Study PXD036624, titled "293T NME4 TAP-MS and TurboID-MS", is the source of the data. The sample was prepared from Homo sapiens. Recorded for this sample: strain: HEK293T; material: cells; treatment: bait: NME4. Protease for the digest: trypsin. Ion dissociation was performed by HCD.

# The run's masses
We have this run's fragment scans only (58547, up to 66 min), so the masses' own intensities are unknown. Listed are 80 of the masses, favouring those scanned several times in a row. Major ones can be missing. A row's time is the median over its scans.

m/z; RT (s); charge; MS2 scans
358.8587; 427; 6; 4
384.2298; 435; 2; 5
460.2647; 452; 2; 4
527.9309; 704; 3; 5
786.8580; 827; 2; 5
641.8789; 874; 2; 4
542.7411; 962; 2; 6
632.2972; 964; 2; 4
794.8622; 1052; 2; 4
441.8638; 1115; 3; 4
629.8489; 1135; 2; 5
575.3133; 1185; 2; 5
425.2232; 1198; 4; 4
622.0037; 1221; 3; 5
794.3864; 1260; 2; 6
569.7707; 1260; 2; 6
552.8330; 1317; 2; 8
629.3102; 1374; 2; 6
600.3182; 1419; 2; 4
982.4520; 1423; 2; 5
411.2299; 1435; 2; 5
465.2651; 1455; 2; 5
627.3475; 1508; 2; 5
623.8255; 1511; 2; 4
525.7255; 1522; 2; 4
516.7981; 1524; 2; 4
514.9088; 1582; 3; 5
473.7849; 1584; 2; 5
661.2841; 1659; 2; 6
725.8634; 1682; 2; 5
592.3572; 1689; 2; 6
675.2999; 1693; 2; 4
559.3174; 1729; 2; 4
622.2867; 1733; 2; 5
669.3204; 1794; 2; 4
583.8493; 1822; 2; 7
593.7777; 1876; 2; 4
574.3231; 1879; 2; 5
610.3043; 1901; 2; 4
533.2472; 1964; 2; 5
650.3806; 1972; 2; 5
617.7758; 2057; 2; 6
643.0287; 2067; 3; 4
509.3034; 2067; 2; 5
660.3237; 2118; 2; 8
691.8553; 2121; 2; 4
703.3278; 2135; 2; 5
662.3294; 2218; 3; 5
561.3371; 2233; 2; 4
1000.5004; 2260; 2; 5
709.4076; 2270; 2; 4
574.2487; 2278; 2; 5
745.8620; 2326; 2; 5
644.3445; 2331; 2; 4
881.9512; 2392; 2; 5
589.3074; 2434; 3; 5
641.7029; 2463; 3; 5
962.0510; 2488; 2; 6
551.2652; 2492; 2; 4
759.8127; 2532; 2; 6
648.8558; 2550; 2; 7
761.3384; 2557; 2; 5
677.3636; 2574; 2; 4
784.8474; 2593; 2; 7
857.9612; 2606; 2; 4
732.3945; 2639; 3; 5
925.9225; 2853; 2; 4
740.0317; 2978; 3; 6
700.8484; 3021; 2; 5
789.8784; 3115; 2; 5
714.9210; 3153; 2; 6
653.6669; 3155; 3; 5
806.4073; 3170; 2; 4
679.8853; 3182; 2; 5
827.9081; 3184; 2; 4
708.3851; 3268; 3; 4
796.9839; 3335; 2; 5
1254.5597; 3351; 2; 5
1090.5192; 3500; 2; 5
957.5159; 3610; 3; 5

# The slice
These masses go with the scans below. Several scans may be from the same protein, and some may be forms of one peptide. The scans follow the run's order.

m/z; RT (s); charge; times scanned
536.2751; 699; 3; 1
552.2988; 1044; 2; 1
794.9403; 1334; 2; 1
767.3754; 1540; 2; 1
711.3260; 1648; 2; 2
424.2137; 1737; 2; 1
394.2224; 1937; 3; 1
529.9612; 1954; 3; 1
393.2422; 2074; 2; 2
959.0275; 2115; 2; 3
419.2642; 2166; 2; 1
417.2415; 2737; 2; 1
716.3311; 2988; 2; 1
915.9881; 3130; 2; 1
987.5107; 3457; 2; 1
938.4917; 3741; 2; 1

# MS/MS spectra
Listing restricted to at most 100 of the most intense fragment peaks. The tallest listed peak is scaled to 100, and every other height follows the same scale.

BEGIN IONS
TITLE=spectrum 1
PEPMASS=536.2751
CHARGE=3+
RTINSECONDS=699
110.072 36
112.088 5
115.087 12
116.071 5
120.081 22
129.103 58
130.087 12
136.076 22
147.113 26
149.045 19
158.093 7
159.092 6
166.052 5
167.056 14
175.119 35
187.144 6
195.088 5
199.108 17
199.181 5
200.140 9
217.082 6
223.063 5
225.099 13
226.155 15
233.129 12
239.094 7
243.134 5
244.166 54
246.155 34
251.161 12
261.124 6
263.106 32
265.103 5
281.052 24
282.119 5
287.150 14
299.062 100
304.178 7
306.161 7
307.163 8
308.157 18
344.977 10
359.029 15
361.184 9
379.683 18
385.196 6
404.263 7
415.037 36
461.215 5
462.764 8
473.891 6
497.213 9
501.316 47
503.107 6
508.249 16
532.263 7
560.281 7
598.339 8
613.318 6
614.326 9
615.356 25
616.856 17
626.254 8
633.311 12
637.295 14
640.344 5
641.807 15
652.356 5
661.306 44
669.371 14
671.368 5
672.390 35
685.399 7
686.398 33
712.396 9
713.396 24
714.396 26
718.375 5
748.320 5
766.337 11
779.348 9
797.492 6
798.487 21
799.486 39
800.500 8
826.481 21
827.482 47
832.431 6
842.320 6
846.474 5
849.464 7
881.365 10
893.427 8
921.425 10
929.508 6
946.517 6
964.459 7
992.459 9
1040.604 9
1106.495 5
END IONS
Fragment assignments: y1+ = 175.119 | y3+ = 404.263 | y4+ = 501.316 | y4++ = 251.161 | y5+ = 615.356 | y6+ = 686.398 | y7+ = 849.464 | y8+ = 946.517 | b4+ = 385.196 | b5+ = 532.263 | b6+ = 661.306 | b7++ = 379.683 | b8+ = 921.425 | b8++ = 461.215 | b9+ = 992.459 | b10+ = 1106.495 | y1-NH3+ = 158.093 | y5-NH3+ = 598.339 | y6-NH3+ = 669.371 | y7-NH3+ = 832.431 | a6+ = 633.311 | a8+ = 893.427 | a9+ = 964.459 | Imm-R-NH3 = 112.088 | Imm-F = 120.081 | Imm-Y = 136.076
Best match: GGNRFEPYANPTKR, 99%
Source protein: Heterogeneous nuclear ribonucleoprotein M (HNRNPM, P52272)

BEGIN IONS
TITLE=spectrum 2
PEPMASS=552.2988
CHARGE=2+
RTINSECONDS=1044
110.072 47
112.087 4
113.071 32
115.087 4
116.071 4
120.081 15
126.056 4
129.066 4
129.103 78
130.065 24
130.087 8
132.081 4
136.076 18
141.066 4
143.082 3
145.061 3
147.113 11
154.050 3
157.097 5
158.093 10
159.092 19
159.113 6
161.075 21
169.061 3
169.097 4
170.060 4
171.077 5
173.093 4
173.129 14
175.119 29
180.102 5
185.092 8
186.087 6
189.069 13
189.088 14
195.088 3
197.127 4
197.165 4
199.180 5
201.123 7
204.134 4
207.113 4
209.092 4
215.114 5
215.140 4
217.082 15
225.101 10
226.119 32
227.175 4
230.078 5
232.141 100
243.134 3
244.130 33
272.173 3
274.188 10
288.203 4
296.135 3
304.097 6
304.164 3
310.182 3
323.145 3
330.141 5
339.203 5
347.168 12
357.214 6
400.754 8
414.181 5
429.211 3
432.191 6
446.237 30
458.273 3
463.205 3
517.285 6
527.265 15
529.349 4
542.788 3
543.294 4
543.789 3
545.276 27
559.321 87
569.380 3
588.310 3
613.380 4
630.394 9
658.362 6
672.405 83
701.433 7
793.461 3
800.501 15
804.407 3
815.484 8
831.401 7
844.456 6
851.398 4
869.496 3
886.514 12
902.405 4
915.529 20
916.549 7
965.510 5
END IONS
Fragment assignments: y1+ = 175.119 | y2+ = 232.141 | y3+ = 347.168 | y4+ = 446.237 | y5+ = 559.321 | y6+ = 672.405 | y7+ = 800.501 | y7++ = 400.754 | y8+ = 915.529 | y8++ = 458.273 | b2+ = 189.069 | b3+ = 304.097 | b4+ = 432.191 | b5+ = 545.276 | b6+ = 658.362 | y1-NH3+ = 158.093 | y2-NH3+ = 215.114 | y3-NH3+ = 330.141 | y4-NH3+ = 429.211 | b4-H2O+ = 414.181 | b5-H2O+ = 527.265 | a2+ = 161.075 | a5+ = 517.285 | parent-H2O++ = 543.294 | parent-NH3++ = 543.789 | LI-CO internal = 199.180 | LI internal = 227.175 | DK internal = 244.130 | DKL internal = 357.214 | Imm-R-NH3 = 112.087
Best match: GMDKLIVDGR, 99%
Source protein: T-complex protein 1 subunit eta (CCT7, Q99832)

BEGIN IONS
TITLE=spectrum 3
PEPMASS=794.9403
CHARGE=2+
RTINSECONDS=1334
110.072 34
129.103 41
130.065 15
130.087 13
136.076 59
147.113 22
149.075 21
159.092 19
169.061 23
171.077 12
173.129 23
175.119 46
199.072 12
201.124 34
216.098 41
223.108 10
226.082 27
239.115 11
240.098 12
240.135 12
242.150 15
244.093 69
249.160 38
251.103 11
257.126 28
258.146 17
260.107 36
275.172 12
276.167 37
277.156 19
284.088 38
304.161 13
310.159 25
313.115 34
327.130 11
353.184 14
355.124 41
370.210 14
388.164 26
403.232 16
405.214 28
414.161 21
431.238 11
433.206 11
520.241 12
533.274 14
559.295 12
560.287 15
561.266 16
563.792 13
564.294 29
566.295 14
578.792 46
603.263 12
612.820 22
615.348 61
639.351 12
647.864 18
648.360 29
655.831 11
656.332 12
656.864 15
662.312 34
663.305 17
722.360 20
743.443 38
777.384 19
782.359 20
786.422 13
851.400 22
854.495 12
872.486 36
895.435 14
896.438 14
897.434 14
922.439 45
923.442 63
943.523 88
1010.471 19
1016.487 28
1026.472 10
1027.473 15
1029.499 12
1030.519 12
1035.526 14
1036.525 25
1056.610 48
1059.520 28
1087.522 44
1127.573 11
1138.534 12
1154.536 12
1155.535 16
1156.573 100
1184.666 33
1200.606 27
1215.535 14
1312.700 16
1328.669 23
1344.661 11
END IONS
Fragment assignments: y1+ = 175.119 | y2+ = 276.167 | y5+ = 615.348 | y6+ = 743.443 | y7+ = 872.486 | y8+ = 943.523 | y9+ = 1056.610 | y11++ = 656.864 | b2+ = 277.156 | b3+ = 405.214 | b4+ = 533.274 | b10+ = 1184.666 | y11-H2O++ = 647.864 | b11-H2O++ = 648.360 | a2+ = 249.160 | parent-NH3++ = 786.422 | LQQ internal = 370.210 | Imm-Y = 136.076
Best match: YLQQLAEKPLETR, 99%
Source protein: AMP deaminase 2 (AMPD2, Q01433)

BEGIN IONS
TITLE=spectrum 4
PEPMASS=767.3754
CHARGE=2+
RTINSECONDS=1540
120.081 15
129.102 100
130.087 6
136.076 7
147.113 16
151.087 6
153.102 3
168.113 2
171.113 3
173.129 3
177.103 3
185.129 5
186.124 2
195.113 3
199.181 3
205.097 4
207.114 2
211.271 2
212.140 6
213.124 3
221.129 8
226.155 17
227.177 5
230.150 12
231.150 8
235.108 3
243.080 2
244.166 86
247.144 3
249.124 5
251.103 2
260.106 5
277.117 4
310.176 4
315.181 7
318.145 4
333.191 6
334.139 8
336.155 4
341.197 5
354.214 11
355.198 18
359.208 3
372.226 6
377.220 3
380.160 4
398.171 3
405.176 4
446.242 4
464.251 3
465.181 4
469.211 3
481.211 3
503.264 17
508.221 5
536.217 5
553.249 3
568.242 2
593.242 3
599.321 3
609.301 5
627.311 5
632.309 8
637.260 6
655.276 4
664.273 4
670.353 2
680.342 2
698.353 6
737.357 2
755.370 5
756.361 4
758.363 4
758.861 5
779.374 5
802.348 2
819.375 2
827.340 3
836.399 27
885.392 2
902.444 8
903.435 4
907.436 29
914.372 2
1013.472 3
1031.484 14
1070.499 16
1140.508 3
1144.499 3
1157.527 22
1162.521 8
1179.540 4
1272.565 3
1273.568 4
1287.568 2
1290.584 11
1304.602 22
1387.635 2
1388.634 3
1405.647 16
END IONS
Fragment assignments: y1+ = 147.113 | y2+ = 244.166 | y3+ = 372.226 | y4+ = 503.264 | y5+ = 632.309 | y6+ = 779.374 | y7+ = 836.399 | y8+ = 907.436 | y9+ = 1070.499 | y10+ = 1157.527 | y11+ = 1304.602 | y12+ = 1405.647 | b2+ = 230.150 | b3+ = 377.220 | b4+ = 464.251 | b5+ = 627.311 | b6+ = 698.353 | b7+ = 755.370 | b8+ = 902.444 | b9+ = 1031.484 | b10+ = 1162.521 | b11+ = 1290.584 | b12+ = 1387.635 | y1-H2O+ = 129.102 | y1-NH3+ = 130.087 | y2-H2O+ = 226.155 | y3-H2O+ = 354.214 | y3-NH3+ = 355.198 | y7-NH3+ = 819.375 | y10-NH3+ = 1140.508 | y11-NH3+ = 1287.568 | b2-H2O+ = 212.140 | b2-NH3+ = 213.124 | b3-H2O+ = 359.208 | b4-H2O+ = 446.242 | b5-H2O+ = 609.301 | b6-H2O+ = 680.342 | b7-H2O+ = 737.357 | b9-H2O+ = 1013.472 | b11-H2O+ = 1272.565 | b11-NH3+ = 1273.568 | a5+ = 599.321 | a6+ = 670.353 | parent-H2O++ = 758.363 | parent-NH3++ = 758.861 | GF-CO internal = 177.103 | GF internal = 205.097 | FS-CO internal = 207.114 | TF-CO internal = 221.129 | FS internal = 235.108 | TF internal = 249.124 | SY internal = 251.103 | MQ internal = 260.106 | FE internal = 277.117 | TFS-H2O internal = 318.145 | GFE internal = 334.139 | TFS internal = 336.155 | FSY-H2O internal = 380.160 | FSY internal = 398.171 | AGFE internal = 405.176 | GFEM internal = 465.181 | FSYA internal = 469.211 | FEMQ internal = 536.217 | Imm-F = 120.081 | Imm-Y = 136.076 | b12+ iso1 = 1388.634
Best match: KTFSYAGFEMQPK, 99%
Source protein: T-complex protein 1 subunit eta (CCT7, Q99832)

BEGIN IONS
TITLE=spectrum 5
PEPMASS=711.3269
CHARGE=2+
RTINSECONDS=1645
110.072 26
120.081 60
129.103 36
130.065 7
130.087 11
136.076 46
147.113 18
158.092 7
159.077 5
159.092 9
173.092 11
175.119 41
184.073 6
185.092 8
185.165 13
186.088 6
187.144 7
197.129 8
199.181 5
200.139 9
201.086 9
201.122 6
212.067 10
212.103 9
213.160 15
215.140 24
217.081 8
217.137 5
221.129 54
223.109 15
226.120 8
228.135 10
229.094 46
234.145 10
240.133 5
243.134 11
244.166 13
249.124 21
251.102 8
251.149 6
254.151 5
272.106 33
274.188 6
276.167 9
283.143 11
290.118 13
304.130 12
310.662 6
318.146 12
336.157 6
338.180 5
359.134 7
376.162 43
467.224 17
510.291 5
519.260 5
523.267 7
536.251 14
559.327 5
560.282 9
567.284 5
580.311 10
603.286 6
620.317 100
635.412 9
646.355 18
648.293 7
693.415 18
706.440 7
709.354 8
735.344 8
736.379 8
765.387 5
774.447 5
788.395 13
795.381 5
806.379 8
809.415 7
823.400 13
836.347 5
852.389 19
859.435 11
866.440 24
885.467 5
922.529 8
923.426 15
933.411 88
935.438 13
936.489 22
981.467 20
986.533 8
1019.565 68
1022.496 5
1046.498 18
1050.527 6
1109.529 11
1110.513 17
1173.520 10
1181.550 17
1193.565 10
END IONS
Fragment assignments: y1+ = 175.119 | y2+ = 276.167 | y4+ = 536.251 | y8+ = 933.411 | y9+ = 1046.498 | y10+ = 1193.565 | b2+ = 229.094 | b3+ = 376.162 | y1-NH3+ = 158.092 | b2-NH3+ = 212.067 | b3-NH3+ = 359.134 | PNA internal = 283.143 | Imm-F = 120.081
Best match: NNFLPNADMETR, 75%; else something else, 25%

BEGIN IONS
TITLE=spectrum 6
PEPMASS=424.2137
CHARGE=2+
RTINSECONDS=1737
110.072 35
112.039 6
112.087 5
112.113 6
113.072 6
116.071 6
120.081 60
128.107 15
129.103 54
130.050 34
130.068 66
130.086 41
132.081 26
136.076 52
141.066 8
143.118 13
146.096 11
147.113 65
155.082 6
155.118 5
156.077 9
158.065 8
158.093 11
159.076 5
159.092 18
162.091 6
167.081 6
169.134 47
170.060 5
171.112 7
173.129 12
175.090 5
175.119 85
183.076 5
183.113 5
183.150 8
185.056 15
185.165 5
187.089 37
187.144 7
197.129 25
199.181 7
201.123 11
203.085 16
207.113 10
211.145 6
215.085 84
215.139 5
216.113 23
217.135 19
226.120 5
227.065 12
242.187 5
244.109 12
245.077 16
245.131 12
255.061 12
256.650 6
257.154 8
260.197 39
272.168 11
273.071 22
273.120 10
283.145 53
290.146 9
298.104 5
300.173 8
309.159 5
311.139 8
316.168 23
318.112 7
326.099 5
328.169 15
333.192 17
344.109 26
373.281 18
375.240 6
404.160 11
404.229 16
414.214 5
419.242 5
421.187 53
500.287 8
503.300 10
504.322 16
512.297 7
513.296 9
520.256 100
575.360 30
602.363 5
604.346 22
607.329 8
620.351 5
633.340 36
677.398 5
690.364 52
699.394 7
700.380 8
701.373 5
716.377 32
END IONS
Fragment assignments: y1+ = 175.119 | y2+ = 290.146 | y3+ = 421.187 | y4+ = 520.256 | y5+ = 633.340 | y6+ = 690.364 | b1+ = 158.065 | b2+ = 215.085 | b3+ = 328.169 | y1-NH3+ = 158.093 | y2-NH3+ = 273.120 | y3-NH3+ = 404.160 | a1+ = 130.068 | a2+ = 187.089 | a3+ = 300.173 | Imm-R-NH3 = 112.087
Best match: (+26)-MGLVMDR, 90%
Source protein: Heterogeneous nuclear ribonucleoprotein M (HNRNPM, P52272)

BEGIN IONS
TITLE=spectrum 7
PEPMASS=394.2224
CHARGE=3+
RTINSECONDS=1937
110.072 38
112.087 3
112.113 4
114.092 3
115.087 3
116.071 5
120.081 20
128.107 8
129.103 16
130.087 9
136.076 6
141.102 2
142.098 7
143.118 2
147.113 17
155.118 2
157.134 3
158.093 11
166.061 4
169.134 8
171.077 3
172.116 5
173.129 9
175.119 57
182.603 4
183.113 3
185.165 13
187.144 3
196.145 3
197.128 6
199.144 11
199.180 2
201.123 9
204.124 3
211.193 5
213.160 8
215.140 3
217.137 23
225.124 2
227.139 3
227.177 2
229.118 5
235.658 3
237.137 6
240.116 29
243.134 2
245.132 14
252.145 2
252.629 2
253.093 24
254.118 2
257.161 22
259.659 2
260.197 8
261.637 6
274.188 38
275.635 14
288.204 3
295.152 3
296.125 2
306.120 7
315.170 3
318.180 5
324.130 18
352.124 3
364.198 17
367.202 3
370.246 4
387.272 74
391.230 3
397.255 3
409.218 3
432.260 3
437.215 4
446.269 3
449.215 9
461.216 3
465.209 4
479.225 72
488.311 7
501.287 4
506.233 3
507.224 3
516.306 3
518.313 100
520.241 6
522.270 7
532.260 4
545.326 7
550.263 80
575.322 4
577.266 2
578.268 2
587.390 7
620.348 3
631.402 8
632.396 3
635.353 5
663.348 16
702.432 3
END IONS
Fragment assignments: y1+ = 175.119 | y2+ = 274.188 | y3+ = 387.272 | y4+ = 518.313 | y4++ = 259.659 | y5+ = 631.402 | y6+ = 702.432 | b2+ = 227.139 | b3+ = 364.198 | b3++ = 182.603 | b4+ = 479.225 | b4++ = 240.116 | b5+ = 550.263 | b5++ = 275.635 | b6+ = 663.348 | y1-NH3+ = 158.093 | y2-NH3+ = 257.161 | y3-NH3+ = 370.246 | y4-NH3+ = 501.287 | b4-H2O+ = 461.216 | a2+ = 199.144 | a5+ = 522.270 | a6+ = 635.353 | IV-CO internal = 185.165 | IV internal = 213.160 | IM-CO internal = 217.137 | IM internal = 245.132 | HD internal = 253.093 | HDA internal = 324.130 | LHDA internal = 437.215 | Imm-H = 110.072 | Imm-R-NH3 = 112.087
Best match: (+26)-SLHDAIMIVR, 80%; else something else, 20%
Source protein: T-complex protein 1 subunit eta (CCT7, Q99832), if the peptide is right

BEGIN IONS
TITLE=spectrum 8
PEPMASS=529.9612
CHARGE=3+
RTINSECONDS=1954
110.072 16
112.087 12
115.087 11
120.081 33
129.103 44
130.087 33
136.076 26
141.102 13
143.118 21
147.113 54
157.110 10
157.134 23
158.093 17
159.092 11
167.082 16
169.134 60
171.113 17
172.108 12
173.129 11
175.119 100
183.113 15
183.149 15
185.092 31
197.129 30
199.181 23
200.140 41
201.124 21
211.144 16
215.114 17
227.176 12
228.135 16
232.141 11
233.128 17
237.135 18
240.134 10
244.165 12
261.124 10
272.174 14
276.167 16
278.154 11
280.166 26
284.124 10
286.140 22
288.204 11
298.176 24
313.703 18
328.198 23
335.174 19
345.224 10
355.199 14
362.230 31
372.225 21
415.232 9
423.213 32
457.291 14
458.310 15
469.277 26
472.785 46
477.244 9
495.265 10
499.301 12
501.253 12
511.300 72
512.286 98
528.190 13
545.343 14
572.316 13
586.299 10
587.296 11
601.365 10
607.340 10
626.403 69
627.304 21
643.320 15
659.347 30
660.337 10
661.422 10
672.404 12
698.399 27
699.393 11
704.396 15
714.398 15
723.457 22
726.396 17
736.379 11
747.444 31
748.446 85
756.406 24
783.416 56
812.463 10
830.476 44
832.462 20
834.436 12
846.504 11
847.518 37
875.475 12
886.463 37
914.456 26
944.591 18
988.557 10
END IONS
Fragment assignments: y1+ = 175.119 | y4+ = 458.310 | y6+ = 626.403 | y6++ = 313.703 | y7+ = 723.457 | y7++ = 362.230 | b2+ = 237.135 | b3+ = 423.213 | b5+ = 607.340 | b6+ = 736.379 | y1-H2O+ = 157.110 | y1-NH3+ = 158.093 | Imm-H = 110.072 | Imm-R-NH3 = 112.087 | Imm-W = 159.092
Best match: VHWIAEEPPAALVR, 98%
Source protein: Mitochondrial tRNA-specific 2-thiouridylase 1 (TRMU, O75648)

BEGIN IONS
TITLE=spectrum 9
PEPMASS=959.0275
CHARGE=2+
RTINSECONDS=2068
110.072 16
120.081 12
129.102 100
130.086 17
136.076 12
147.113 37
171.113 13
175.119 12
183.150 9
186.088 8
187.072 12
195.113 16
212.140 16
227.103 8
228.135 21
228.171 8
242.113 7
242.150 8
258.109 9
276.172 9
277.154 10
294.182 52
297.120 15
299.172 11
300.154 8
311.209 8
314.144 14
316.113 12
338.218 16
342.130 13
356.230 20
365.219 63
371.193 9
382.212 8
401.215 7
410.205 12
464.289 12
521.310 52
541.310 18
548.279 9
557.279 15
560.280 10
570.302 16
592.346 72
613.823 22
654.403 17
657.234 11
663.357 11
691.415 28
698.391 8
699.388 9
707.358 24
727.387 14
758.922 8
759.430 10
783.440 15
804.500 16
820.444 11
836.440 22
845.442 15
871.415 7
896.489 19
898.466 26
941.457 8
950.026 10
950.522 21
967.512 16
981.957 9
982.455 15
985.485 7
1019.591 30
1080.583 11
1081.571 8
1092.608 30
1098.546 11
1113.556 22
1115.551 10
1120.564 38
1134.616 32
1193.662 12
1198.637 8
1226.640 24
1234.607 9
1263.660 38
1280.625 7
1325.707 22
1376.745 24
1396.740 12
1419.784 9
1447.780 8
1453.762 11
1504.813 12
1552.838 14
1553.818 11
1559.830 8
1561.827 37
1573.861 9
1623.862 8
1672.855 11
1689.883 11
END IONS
Fragment assignments: y1+ = 147.113 | y2+ = 294.182 | y3+ = 365.219 | y4+ = 464.289 | y5+ = 521.310 | y6+ = 592.346 | y7+ = 691.415 | y8+ = 804.500 | y10+ = 1019.591 | y11+ = 1134.616 | y12+ = 1263.660 | y13+ = 1376.745 | y14+ = 1447.780 | y15+ = 1504.813 | y16+ = 1561.827 | y17+ = 1689.883 | y17++ = 845.442 | b2+ = 228.171 | b3+ = 356.230 | b6+ = 541.310 | b8+ = 783.440 | b9+ = 898.466 | b11+ = 1113.556 | b11++ = 557.279 | b12+ = 1226.640 | b12++ = 613.823 | b13+ = 1325.707 | b13++ = 663.357 | b14+ = 1396.740 | b15+ = 1453.762 | b15++ = 727.387 | b16+ = 1552.838 | b17+ = 1623.862 | y1-H2O+ = 129.102 | y1-NH3+ = 130.086 | y2-H2O+ = 276.172 | y2-NH3+ = 277.154 | y17-NH3+ = 1672.855 | y17-H2O++ = 836.440 | b3-H2O+ = 338.218 | b11-H2O++ = 548.279 | a12+ = 1198.637 | parent-H2O++ = 950.026 | parent-NH3++ = 950.522 | QG internal = 186.088 | VQ internal = 228.135 | QL internal = 242.150 | GGAL internal = 299.172 | QGGA internal = 314.144 | GALE internal = 371.193 | Imm-F = 120.081
Best match: KVQGGALEDSQLVAGVAFK, 99%
Source protein: T-complex protein 1 subunit eta (CCT7, Q99832)
Probably co-isolated: IGEEQSPEDAEDGPPELLFIHGGHTAK (3+, m/z 958.46): b2+ = 171.113 | b3+ = 300.154 | y6+ = 570.302 | y7+ = 707.358 | y8+ = 820.444 | y9+ = 967.512 | y13+ = 1419.784 | y15+ = 1573.861

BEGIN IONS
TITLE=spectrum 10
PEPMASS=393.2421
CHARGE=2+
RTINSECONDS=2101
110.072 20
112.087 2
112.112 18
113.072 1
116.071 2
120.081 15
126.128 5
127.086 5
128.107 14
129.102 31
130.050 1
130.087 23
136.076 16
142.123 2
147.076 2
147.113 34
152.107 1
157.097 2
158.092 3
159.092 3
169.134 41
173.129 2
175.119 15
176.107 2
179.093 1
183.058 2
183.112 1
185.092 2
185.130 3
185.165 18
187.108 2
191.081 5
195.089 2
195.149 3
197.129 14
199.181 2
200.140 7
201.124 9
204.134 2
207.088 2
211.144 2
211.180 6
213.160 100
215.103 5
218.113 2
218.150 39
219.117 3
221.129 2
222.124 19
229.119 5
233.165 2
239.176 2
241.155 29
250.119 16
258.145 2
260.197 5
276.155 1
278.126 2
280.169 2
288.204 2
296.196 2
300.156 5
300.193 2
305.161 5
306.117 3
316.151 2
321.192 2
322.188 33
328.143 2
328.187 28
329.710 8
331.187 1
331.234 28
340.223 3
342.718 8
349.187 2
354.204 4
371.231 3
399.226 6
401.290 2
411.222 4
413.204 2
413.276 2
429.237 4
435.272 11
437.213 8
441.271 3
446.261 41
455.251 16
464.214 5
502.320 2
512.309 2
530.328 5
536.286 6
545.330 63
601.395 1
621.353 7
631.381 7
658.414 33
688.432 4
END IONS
Fragment assignments: y1+ = 147.113 | y2+ = 218.150 | y3+ = 331.234 | y4+ = 446.261 | y5+ = 545.330 | y6+ = 658.414 | y6++ = 329.710 | b2+ = 241.155 | b3+ = 340.223 | b4+ = 455.251 | y1-H2O+ = 129.102 | y1-NH3+ = 130.087 | y2-H2O+ = 200.140 | y2-NH3+ = 201.124 | y4-NH3+ = 429.237 | a2+ = 213.160 | IA internal = 185.130 | VD-CO internal = 187.108 | VD internal = 215.103 | DI internal = 229.119 | DIA internal = 300.156 | LVD internal = 328.187 | VDIA internal = 399.226 | LVDI internal = 441.271
Best match: (+26)-TLVDIAK, 85%; else something else, 15%
Source protein: T-complex protein 1 subunit eta (CCT7, Q99832) (or a close relative)

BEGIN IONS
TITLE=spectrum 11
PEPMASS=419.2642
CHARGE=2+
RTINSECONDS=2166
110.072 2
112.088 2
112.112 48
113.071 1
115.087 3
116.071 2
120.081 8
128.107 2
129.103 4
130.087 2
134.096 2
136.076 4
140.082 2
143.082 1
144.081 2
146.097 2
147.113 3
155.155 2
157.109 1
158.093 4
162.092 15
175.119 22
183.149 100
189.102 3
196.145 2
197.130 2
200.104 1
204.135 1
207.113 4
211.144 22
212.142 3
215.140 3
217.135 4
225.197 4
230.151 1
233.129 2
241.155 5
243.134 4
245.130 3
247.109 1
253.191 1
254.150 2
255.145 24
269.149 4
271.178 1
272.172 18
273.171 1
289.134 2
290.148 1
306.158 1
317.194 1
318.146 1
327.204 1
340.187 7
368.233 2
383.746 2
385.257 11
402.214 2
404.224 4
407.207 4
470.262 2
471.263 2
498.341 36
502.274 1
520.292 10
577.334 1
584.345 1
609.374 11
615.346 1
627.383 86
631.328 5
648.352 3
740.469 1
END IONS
Fragment assignments: y1+ = 175.119 | y2+ = 272.172 | y3+ = 385.257 | y4+ = 498.341 | y5+ = 627.383 | y6+ = 740.469 | b2+ = 211.144 | b3+ = 340.187 | y1-H2O+ = 157.109 | y1-NH3+ = 158.093 | y2-NH3+ = 255.145 | y3-NH3+ = 368.233 | y5-H2O+ = 609.374 | a2+ = 183.149 | LE-CO internal = 215.140 | LE internal = 243.134 | Imm-R-NH3 = 112.088
Best match: (+26)-ALEIIPR, 85%; else something else, 15%
Source protein: T-complex protein 1 subunit eta (CCT7, Q99832) (or a close relative)

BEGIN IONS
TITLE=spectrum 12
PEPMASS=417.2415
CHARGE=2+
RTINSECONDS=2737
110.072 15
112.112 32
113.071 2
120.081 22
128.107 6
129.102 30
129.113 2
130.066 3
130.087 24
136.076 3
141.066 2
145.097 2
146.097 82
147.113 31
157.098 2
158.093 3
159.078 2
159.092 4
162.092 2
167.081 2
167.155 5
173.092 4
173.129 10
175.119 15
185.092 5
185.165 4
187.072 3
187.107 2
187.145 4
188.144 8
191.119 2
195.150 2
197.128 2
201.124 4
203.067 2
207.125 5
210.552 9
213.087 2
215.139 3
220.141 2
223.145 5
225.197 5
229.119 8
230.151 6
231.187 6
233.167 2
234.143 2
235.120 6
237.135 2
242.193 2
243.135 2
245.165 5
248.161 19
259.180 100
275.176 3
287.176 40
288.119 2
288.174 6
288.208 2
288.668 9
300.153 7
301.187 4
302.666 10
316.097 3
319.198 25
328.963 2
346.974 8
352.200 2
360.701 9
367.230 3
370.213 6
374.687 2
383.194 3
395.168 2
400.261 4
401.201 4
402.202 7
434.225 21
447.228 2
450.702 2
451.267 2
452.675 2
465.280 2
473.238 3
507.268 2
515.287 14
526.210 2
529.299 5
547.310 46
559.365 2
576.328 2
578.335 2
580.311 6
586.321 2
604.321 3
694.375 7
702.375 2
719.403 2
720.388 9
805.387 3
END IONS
Fragment assignments: y1+ = 147.113 | y2+ = 248.161 | y6+ = 720.388 | y6++ = 360.701 | b2+ = 229.119 | b4+ = 473.238 | b5+ = 586.321 | y1-H2O+ = 129.102 | y1-NH3+ = 130.087 | y2-H2O+ = 230.151 | a2+ = 201.124 | Imm-F = 120.081
Best match: LDFPLTK, 30%; else (+26)-FIGELTK, 25%; else something else, 45%
More than one sequence is compatible with the scan.

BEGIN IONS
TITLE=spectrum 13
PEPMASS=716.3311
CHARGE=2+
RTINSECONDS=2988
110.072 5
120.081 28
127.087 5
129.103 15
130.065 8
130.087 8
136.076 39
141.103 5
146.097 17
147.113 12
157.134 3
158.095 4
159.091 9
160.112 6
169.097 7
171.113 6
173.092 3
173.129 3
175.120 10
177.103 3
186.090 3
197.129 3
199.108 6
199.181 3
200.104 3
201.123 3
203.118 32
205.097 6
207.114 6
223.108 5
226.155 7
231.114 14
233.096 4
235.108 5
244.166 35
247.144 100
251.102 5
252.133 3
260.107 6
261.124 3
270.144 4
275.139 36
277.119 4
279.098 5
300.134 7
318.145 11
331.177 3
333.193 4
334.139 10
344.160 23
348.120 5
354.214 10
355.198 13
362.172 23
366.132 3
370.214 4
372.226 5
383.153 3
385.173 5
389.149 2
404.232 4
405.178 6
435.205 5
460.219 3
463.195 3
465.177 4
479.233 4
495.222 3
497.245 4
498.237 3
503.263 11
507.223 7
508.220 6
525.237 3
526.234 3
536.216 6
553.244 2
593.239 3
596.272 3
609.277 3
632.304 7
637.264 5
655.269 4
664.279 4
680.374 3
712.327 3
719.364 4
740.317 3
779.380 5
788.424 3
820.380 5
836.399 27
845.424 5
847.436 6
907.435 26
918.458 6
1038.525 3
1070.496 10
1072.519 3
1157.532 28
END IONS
Relative to scan 4, this peptide measures about 102.09 Da lighter. Recurring here: that scan's y3+, y4+, y5+, y6+, y7+, y8+, y9+ and y10+. Shifted by that mass: scan 4's b3+ to 275.139 (b2+ here), b4+ to 362.172 (b3+ here), b6+ to 596.272 (b5+ here).
Fragment assignments: y1+ = 147.113 | y2+ = 244.166 | y3+ = 372.226 | y4+ = 503.263 | y5+ = 632.304 | y6+ = 779.380 | y7+ = 836.399 | y8+ = 907.435 | y9+ = 1070.496 | y10+ = 1157.532 | b2+ = 275.139 | b3+ = 362.172 | b4+ = 525.237 | b5+ = 596.272 | y1-H2O+ = 129.103 | y1-NH3+ = 130.087 | y2-H2O+ = 226.155 | y3-H2O+ = 354.214 | y3-NH3+ = 355.198 | b3-H2O+ = 344.160 | b4-H2O+ = 507.223 | a2+ = 247.144 | GF-CO internal = 177.103 | GF internal = 205.097 | FS-CO internal = 207.114 | SY-CO internal = 223.108 | FS internal = 235.108 | SY internal = 251.102 | MQ internal = 260.107 | FE internal = 277.119 | GFE internal = 334.139 | EMQ internal = 389.149 | AGFE internal = 405.178 | GFEM internal = 465.177 | FEMQ internal = 536.216 | Imm-F = 120.081 | Imm-Y = 136.076
Best match: (+26)-TFSYAGFEMQPK, 80%; else something else, 20%
Source protein: T-complex protein 1 subunit eta (CCT7, Q99832), if the peptide is right

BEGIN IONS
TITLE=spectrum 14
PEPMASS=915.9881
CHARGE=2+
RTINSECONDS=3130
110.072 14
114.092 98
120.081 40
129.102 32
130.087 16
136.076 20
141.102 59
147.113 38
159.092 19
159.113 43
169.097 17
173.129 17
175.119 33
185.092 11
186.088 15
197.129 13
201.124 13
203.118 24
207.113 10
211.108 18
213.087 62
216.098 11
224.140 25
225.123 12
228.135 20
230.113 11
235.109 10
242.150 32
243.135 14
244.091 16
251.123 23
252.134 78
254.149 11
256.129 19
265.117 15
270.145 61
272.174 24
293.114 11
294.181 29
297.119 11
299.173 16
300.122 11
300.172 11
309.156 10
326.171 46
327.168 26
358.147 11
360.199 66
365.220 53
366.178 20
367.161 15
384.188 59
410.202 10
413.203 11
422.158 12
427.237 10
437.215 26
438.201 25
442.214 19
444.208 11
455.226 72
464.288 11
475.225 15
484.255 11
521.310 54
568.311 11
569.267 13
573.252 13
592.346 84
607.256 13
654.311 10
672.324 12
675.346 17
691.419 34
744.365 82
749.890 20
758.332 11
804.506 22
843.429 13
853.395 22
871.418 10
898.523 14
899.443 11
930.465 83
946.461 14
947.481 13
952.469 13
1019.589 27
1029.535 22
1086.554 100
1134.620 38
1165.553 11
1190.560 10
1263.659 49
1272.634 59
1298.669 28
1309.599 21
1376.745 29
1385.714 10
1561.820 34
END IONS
Relative to scan 9, this peptide measures about 86.08 Da lighter. Shared peaks include scan 9's y6+, y7+, y8+, y10+, y11+, y12+, y13+ and y16+. Moved by the same mass: that scan's b3+ to 270.145 (b2+ here), b6+ to 455.226 (b5+ here).
Fragment assignments: y1+ = 147.113 | y2+ = 294.181 | y3+ = 365.220 | y4+ = 464.288 | y5+ = 521.310 | y6+ = 592.346 | y7+ = 691.419 | y8+ = 804.506 | y10+ = 1019.589 | y11+ = 1134.620 | y12+ = 1263.659 | y13+ = 1376.745 | y16+ = 1561.820 | b2+ = 270.145 | b3+ = 327.168 | b4+ = 384.188 | b5+ = 455.226 | b6+ = 568.311 | y1-H2O+ = 129.102 | y1-NH3+ = 130.087 | b2-H2O+ = 252.134 | b3-H2O+ = 309.156 | b4-H2O+ = 366.178 | b4-NH3+ = 367.161 | b5-H2O+ = 437.215 | b5-NH3+ = 438.201 | a1+ = 114.092 | a2+ = 242.150 | a3+ = 299.173 | QG internal = 186.088 | SQ internal = 216.098 | LE-H2O internal = 225.123 | VAG internal = 228.135 | LE internal = 243.135 | DSQL internal = 444.208 | Imm-F = 120.081
Best match: (ac)-VQGGALEDSQLVAGVAFK, 60%; else something else, 40%
Source protein: T-complex protein 1 subunit eta (CCT7, Q99832), if the peptide is right

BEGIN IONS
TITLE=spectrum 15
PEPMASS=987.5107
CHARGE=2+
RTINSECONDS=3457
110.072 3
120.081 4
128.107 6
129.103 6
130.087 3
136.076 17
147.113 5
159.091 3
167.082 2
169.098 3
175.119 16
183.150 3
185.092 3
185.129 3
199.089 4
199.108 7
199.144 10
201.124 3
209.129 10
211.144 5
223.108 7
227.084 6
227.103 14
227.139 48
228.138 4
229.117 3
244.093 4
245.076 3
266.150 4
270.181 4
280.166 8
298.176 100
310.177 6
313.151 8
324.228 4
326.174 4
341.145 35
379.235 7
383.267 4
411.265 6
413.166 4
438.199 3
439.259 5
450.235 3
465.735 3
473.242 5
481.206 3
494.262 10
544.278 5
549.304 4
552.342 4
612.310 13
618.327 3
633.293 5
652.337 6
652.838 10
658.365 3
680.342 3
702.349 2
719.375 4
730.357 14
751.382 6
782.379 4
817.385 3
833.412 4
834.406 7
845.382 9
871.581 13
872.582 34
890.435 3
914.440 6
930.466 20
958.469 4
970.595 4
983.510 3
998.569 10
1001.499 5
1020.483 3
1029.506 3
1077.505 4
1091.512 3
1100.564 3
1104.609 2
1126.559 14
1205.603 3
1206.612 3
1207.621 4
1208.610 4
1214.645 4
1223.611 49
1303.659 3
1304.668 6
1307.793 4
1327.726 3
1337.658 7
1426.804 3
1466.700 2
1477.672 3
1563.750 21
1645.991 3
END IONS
Fragment assignments: y1+ = 147.113 | y2+ = 310.177 | y3+ = 473.242 | y4+ = 544.278 | y5+ = 730.357 | y6+ = 845.382 | y7+ = 958.469 | y8+ = 1029.506 | y9+ = 1126.559 | y10+ = 1223.611 | y10++ = 612.310 | y11+ = 1337.658 | y12+ = 1466.700 | y13+ = 1563.750 | y13++ = 782.379 | b2+ = 227.139 | b3+ = 298.176 | b4+ = 411.265 | y1-H2O+ = 129.103 | y1-NH3+ = 130.087 | y10-H2O+ = 1205.603 | b2-H2O+ = 209.129 | b3-H2O+ = 280.166 | a1+ = 128.107 | a2+ = 199.144 | a3+ = 270.181 | a4+ = 383.267 | PA internal = 169.098 | LP-CO internal = 183.150 | AL internal = 185.129 | PE-CO internal = 199.108 | ID-CO internal = 201.124 | LP internal = 211.144 | PE internal = 227.103 | ID internal = 229.117 | EN internal = 244.093 | PPA internal = 266.150 | PEN internal = 341.145 | PPAI internal = 379.235 | PENP internal = 438.199 | PPAID internal = 494.262 | PPAIDW internal = 680.342 | Imm-Y = 136.076 | Imm-W = 159.091 | y10-H2O+ iso1 = 1206.612 | y10-H2O+ iso2 = 1207.621
Best match: (ac)-LAALPENPPAIDWAYYK, 85%; else something else, 15%
Source protein: ATP synthase peripheral stalk subunit d, mitochondrial (ATP5PD, O75947)

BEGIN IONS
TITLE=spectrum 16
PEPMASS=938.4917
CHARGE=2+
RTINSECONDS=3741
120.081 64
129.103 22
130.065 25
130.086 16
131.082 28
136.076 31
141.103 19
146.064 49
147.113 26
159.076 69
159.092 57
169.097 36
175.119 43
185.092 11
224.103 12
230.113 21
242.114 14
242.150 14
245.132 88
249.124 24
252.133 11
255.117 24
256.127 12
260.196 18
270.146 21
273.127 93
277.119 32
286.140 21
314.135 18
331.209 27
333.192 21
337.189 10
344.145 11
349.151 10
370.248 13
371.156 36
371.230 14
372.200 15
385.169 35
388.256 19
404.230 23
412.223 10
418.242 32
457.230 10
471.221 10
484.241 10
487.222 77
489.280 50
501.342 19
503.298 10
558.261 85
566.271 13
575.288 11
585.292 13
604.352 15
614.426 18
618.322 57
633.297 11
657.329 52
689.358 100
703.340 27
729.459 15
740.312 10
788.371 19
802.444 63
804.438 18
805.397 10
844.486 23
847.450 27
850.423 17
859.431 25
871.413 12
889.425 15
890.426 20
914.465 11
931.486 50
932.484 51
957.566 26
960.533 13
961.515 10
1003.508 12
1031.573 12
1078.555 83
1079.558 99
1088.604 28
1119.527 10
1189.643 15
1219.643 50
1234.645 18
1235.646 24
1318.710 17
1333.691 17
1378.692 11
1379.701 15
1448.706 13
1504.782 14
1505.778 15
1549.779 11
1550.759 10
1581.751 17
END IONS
Fragment assignments: y1+ = 147.113 | y2+ = 260.196 | y3+ = 388.256 | y4+ = 501.342 | y5+ = 614.426 | y6+ = 729.459 | y7+ = 844.486 | y8+ = 957.566 | y9+ = 1088.604 | y10+ = 1219.643 | y11+ = 1318.710 | y13+ = 1504.782 | b2+ = 273.127 | b3+ = 372.200 | b4+ = 487.222 | b5+ = 558.261 | b6+ = 657.329 | b7+ = 788.371 | y1-H2O+ = 129.103 | y1-NH3+ = 130.086 | y3-H2O+ = 370.248 | y3-NH3+ = 371.230 | b2-H2O+ = 255.117 | a1+ = 146.064 | a2+ = 245.132 | VDA internal = 286.140 | LDD internal = 344.145 | LDDL internal = 457.230 | y13+ iso1 = 1505.778
Best match: (+26)-M(ox)VVDAVMMLDDLLQLK, 90%
Source protein: T-complex protein 1 subunit eta (CCT7, Q99832)

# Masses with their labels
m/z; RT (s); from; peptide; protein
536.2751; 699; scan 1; GGNRFEPYANPTKR; HNRNPM
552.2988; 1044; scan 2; GMDKLIVDGR; CCT7
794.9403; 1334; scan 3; YLQQLAEKPLETR; AMPD2
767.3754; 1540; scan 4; KTFSYAGFEMQPK; CCT7
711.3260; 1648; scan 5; NNFLPNADMETR (uncertain); -
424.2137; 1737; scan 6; (+26)-MGLVMDR; HNRNPM
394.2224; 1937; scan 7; (+26)-SLHDAIMIVR (uncertain); CCT7, if the peptide is right
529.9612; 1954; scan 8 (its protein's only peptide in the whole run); VHWIAEEPPAALVR; TRMU (rests on one peptide)
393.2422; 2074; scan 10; (+26)-TLVDIAK; CCT7 (or a close relative)
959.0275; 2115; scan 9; KVQGGALEDSQLVAGVAFK; CCT7
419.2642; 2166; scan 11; (+26)-ALEIIPR; CCT7 (or a close relative)
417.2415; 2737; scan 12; LDFPLTK (only a guess); -
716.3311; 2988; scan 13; (+26)-TFSYAGFEMQPK (uncertain); CCT7, if the peptide is right
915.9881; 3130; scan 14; (ac)-VQGGALEDSQLVAGVAFK (uncertain); CCT7, if the peptide is right
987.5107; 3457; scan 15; (ac)-LAALPENPPAIDWAYYK; ATP5PD
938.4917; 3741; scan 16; (+26)-M(ox)VVDAVMMLDDLLQLK; CCT7

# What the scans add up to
- Scans 1 and 6: 2 peptides of Heterogeneous nuclear ribonucleoprotein M (HNRNPM, P52272). These scans cover residues 57-70 and 437-443 of its 730 residues.
- Scans 2, 4, 9, 10, 11 and 16: 6 peptides of T-complex protein 1 subunit eta (CCT7, Q99832). These scans cover residues 44-53, 78-84, 178-193, 199-230 and 441-447 of its 543 residues. 2 of the peptides could also come from a close relative. Scans 7, 13 and 14 may belong here too.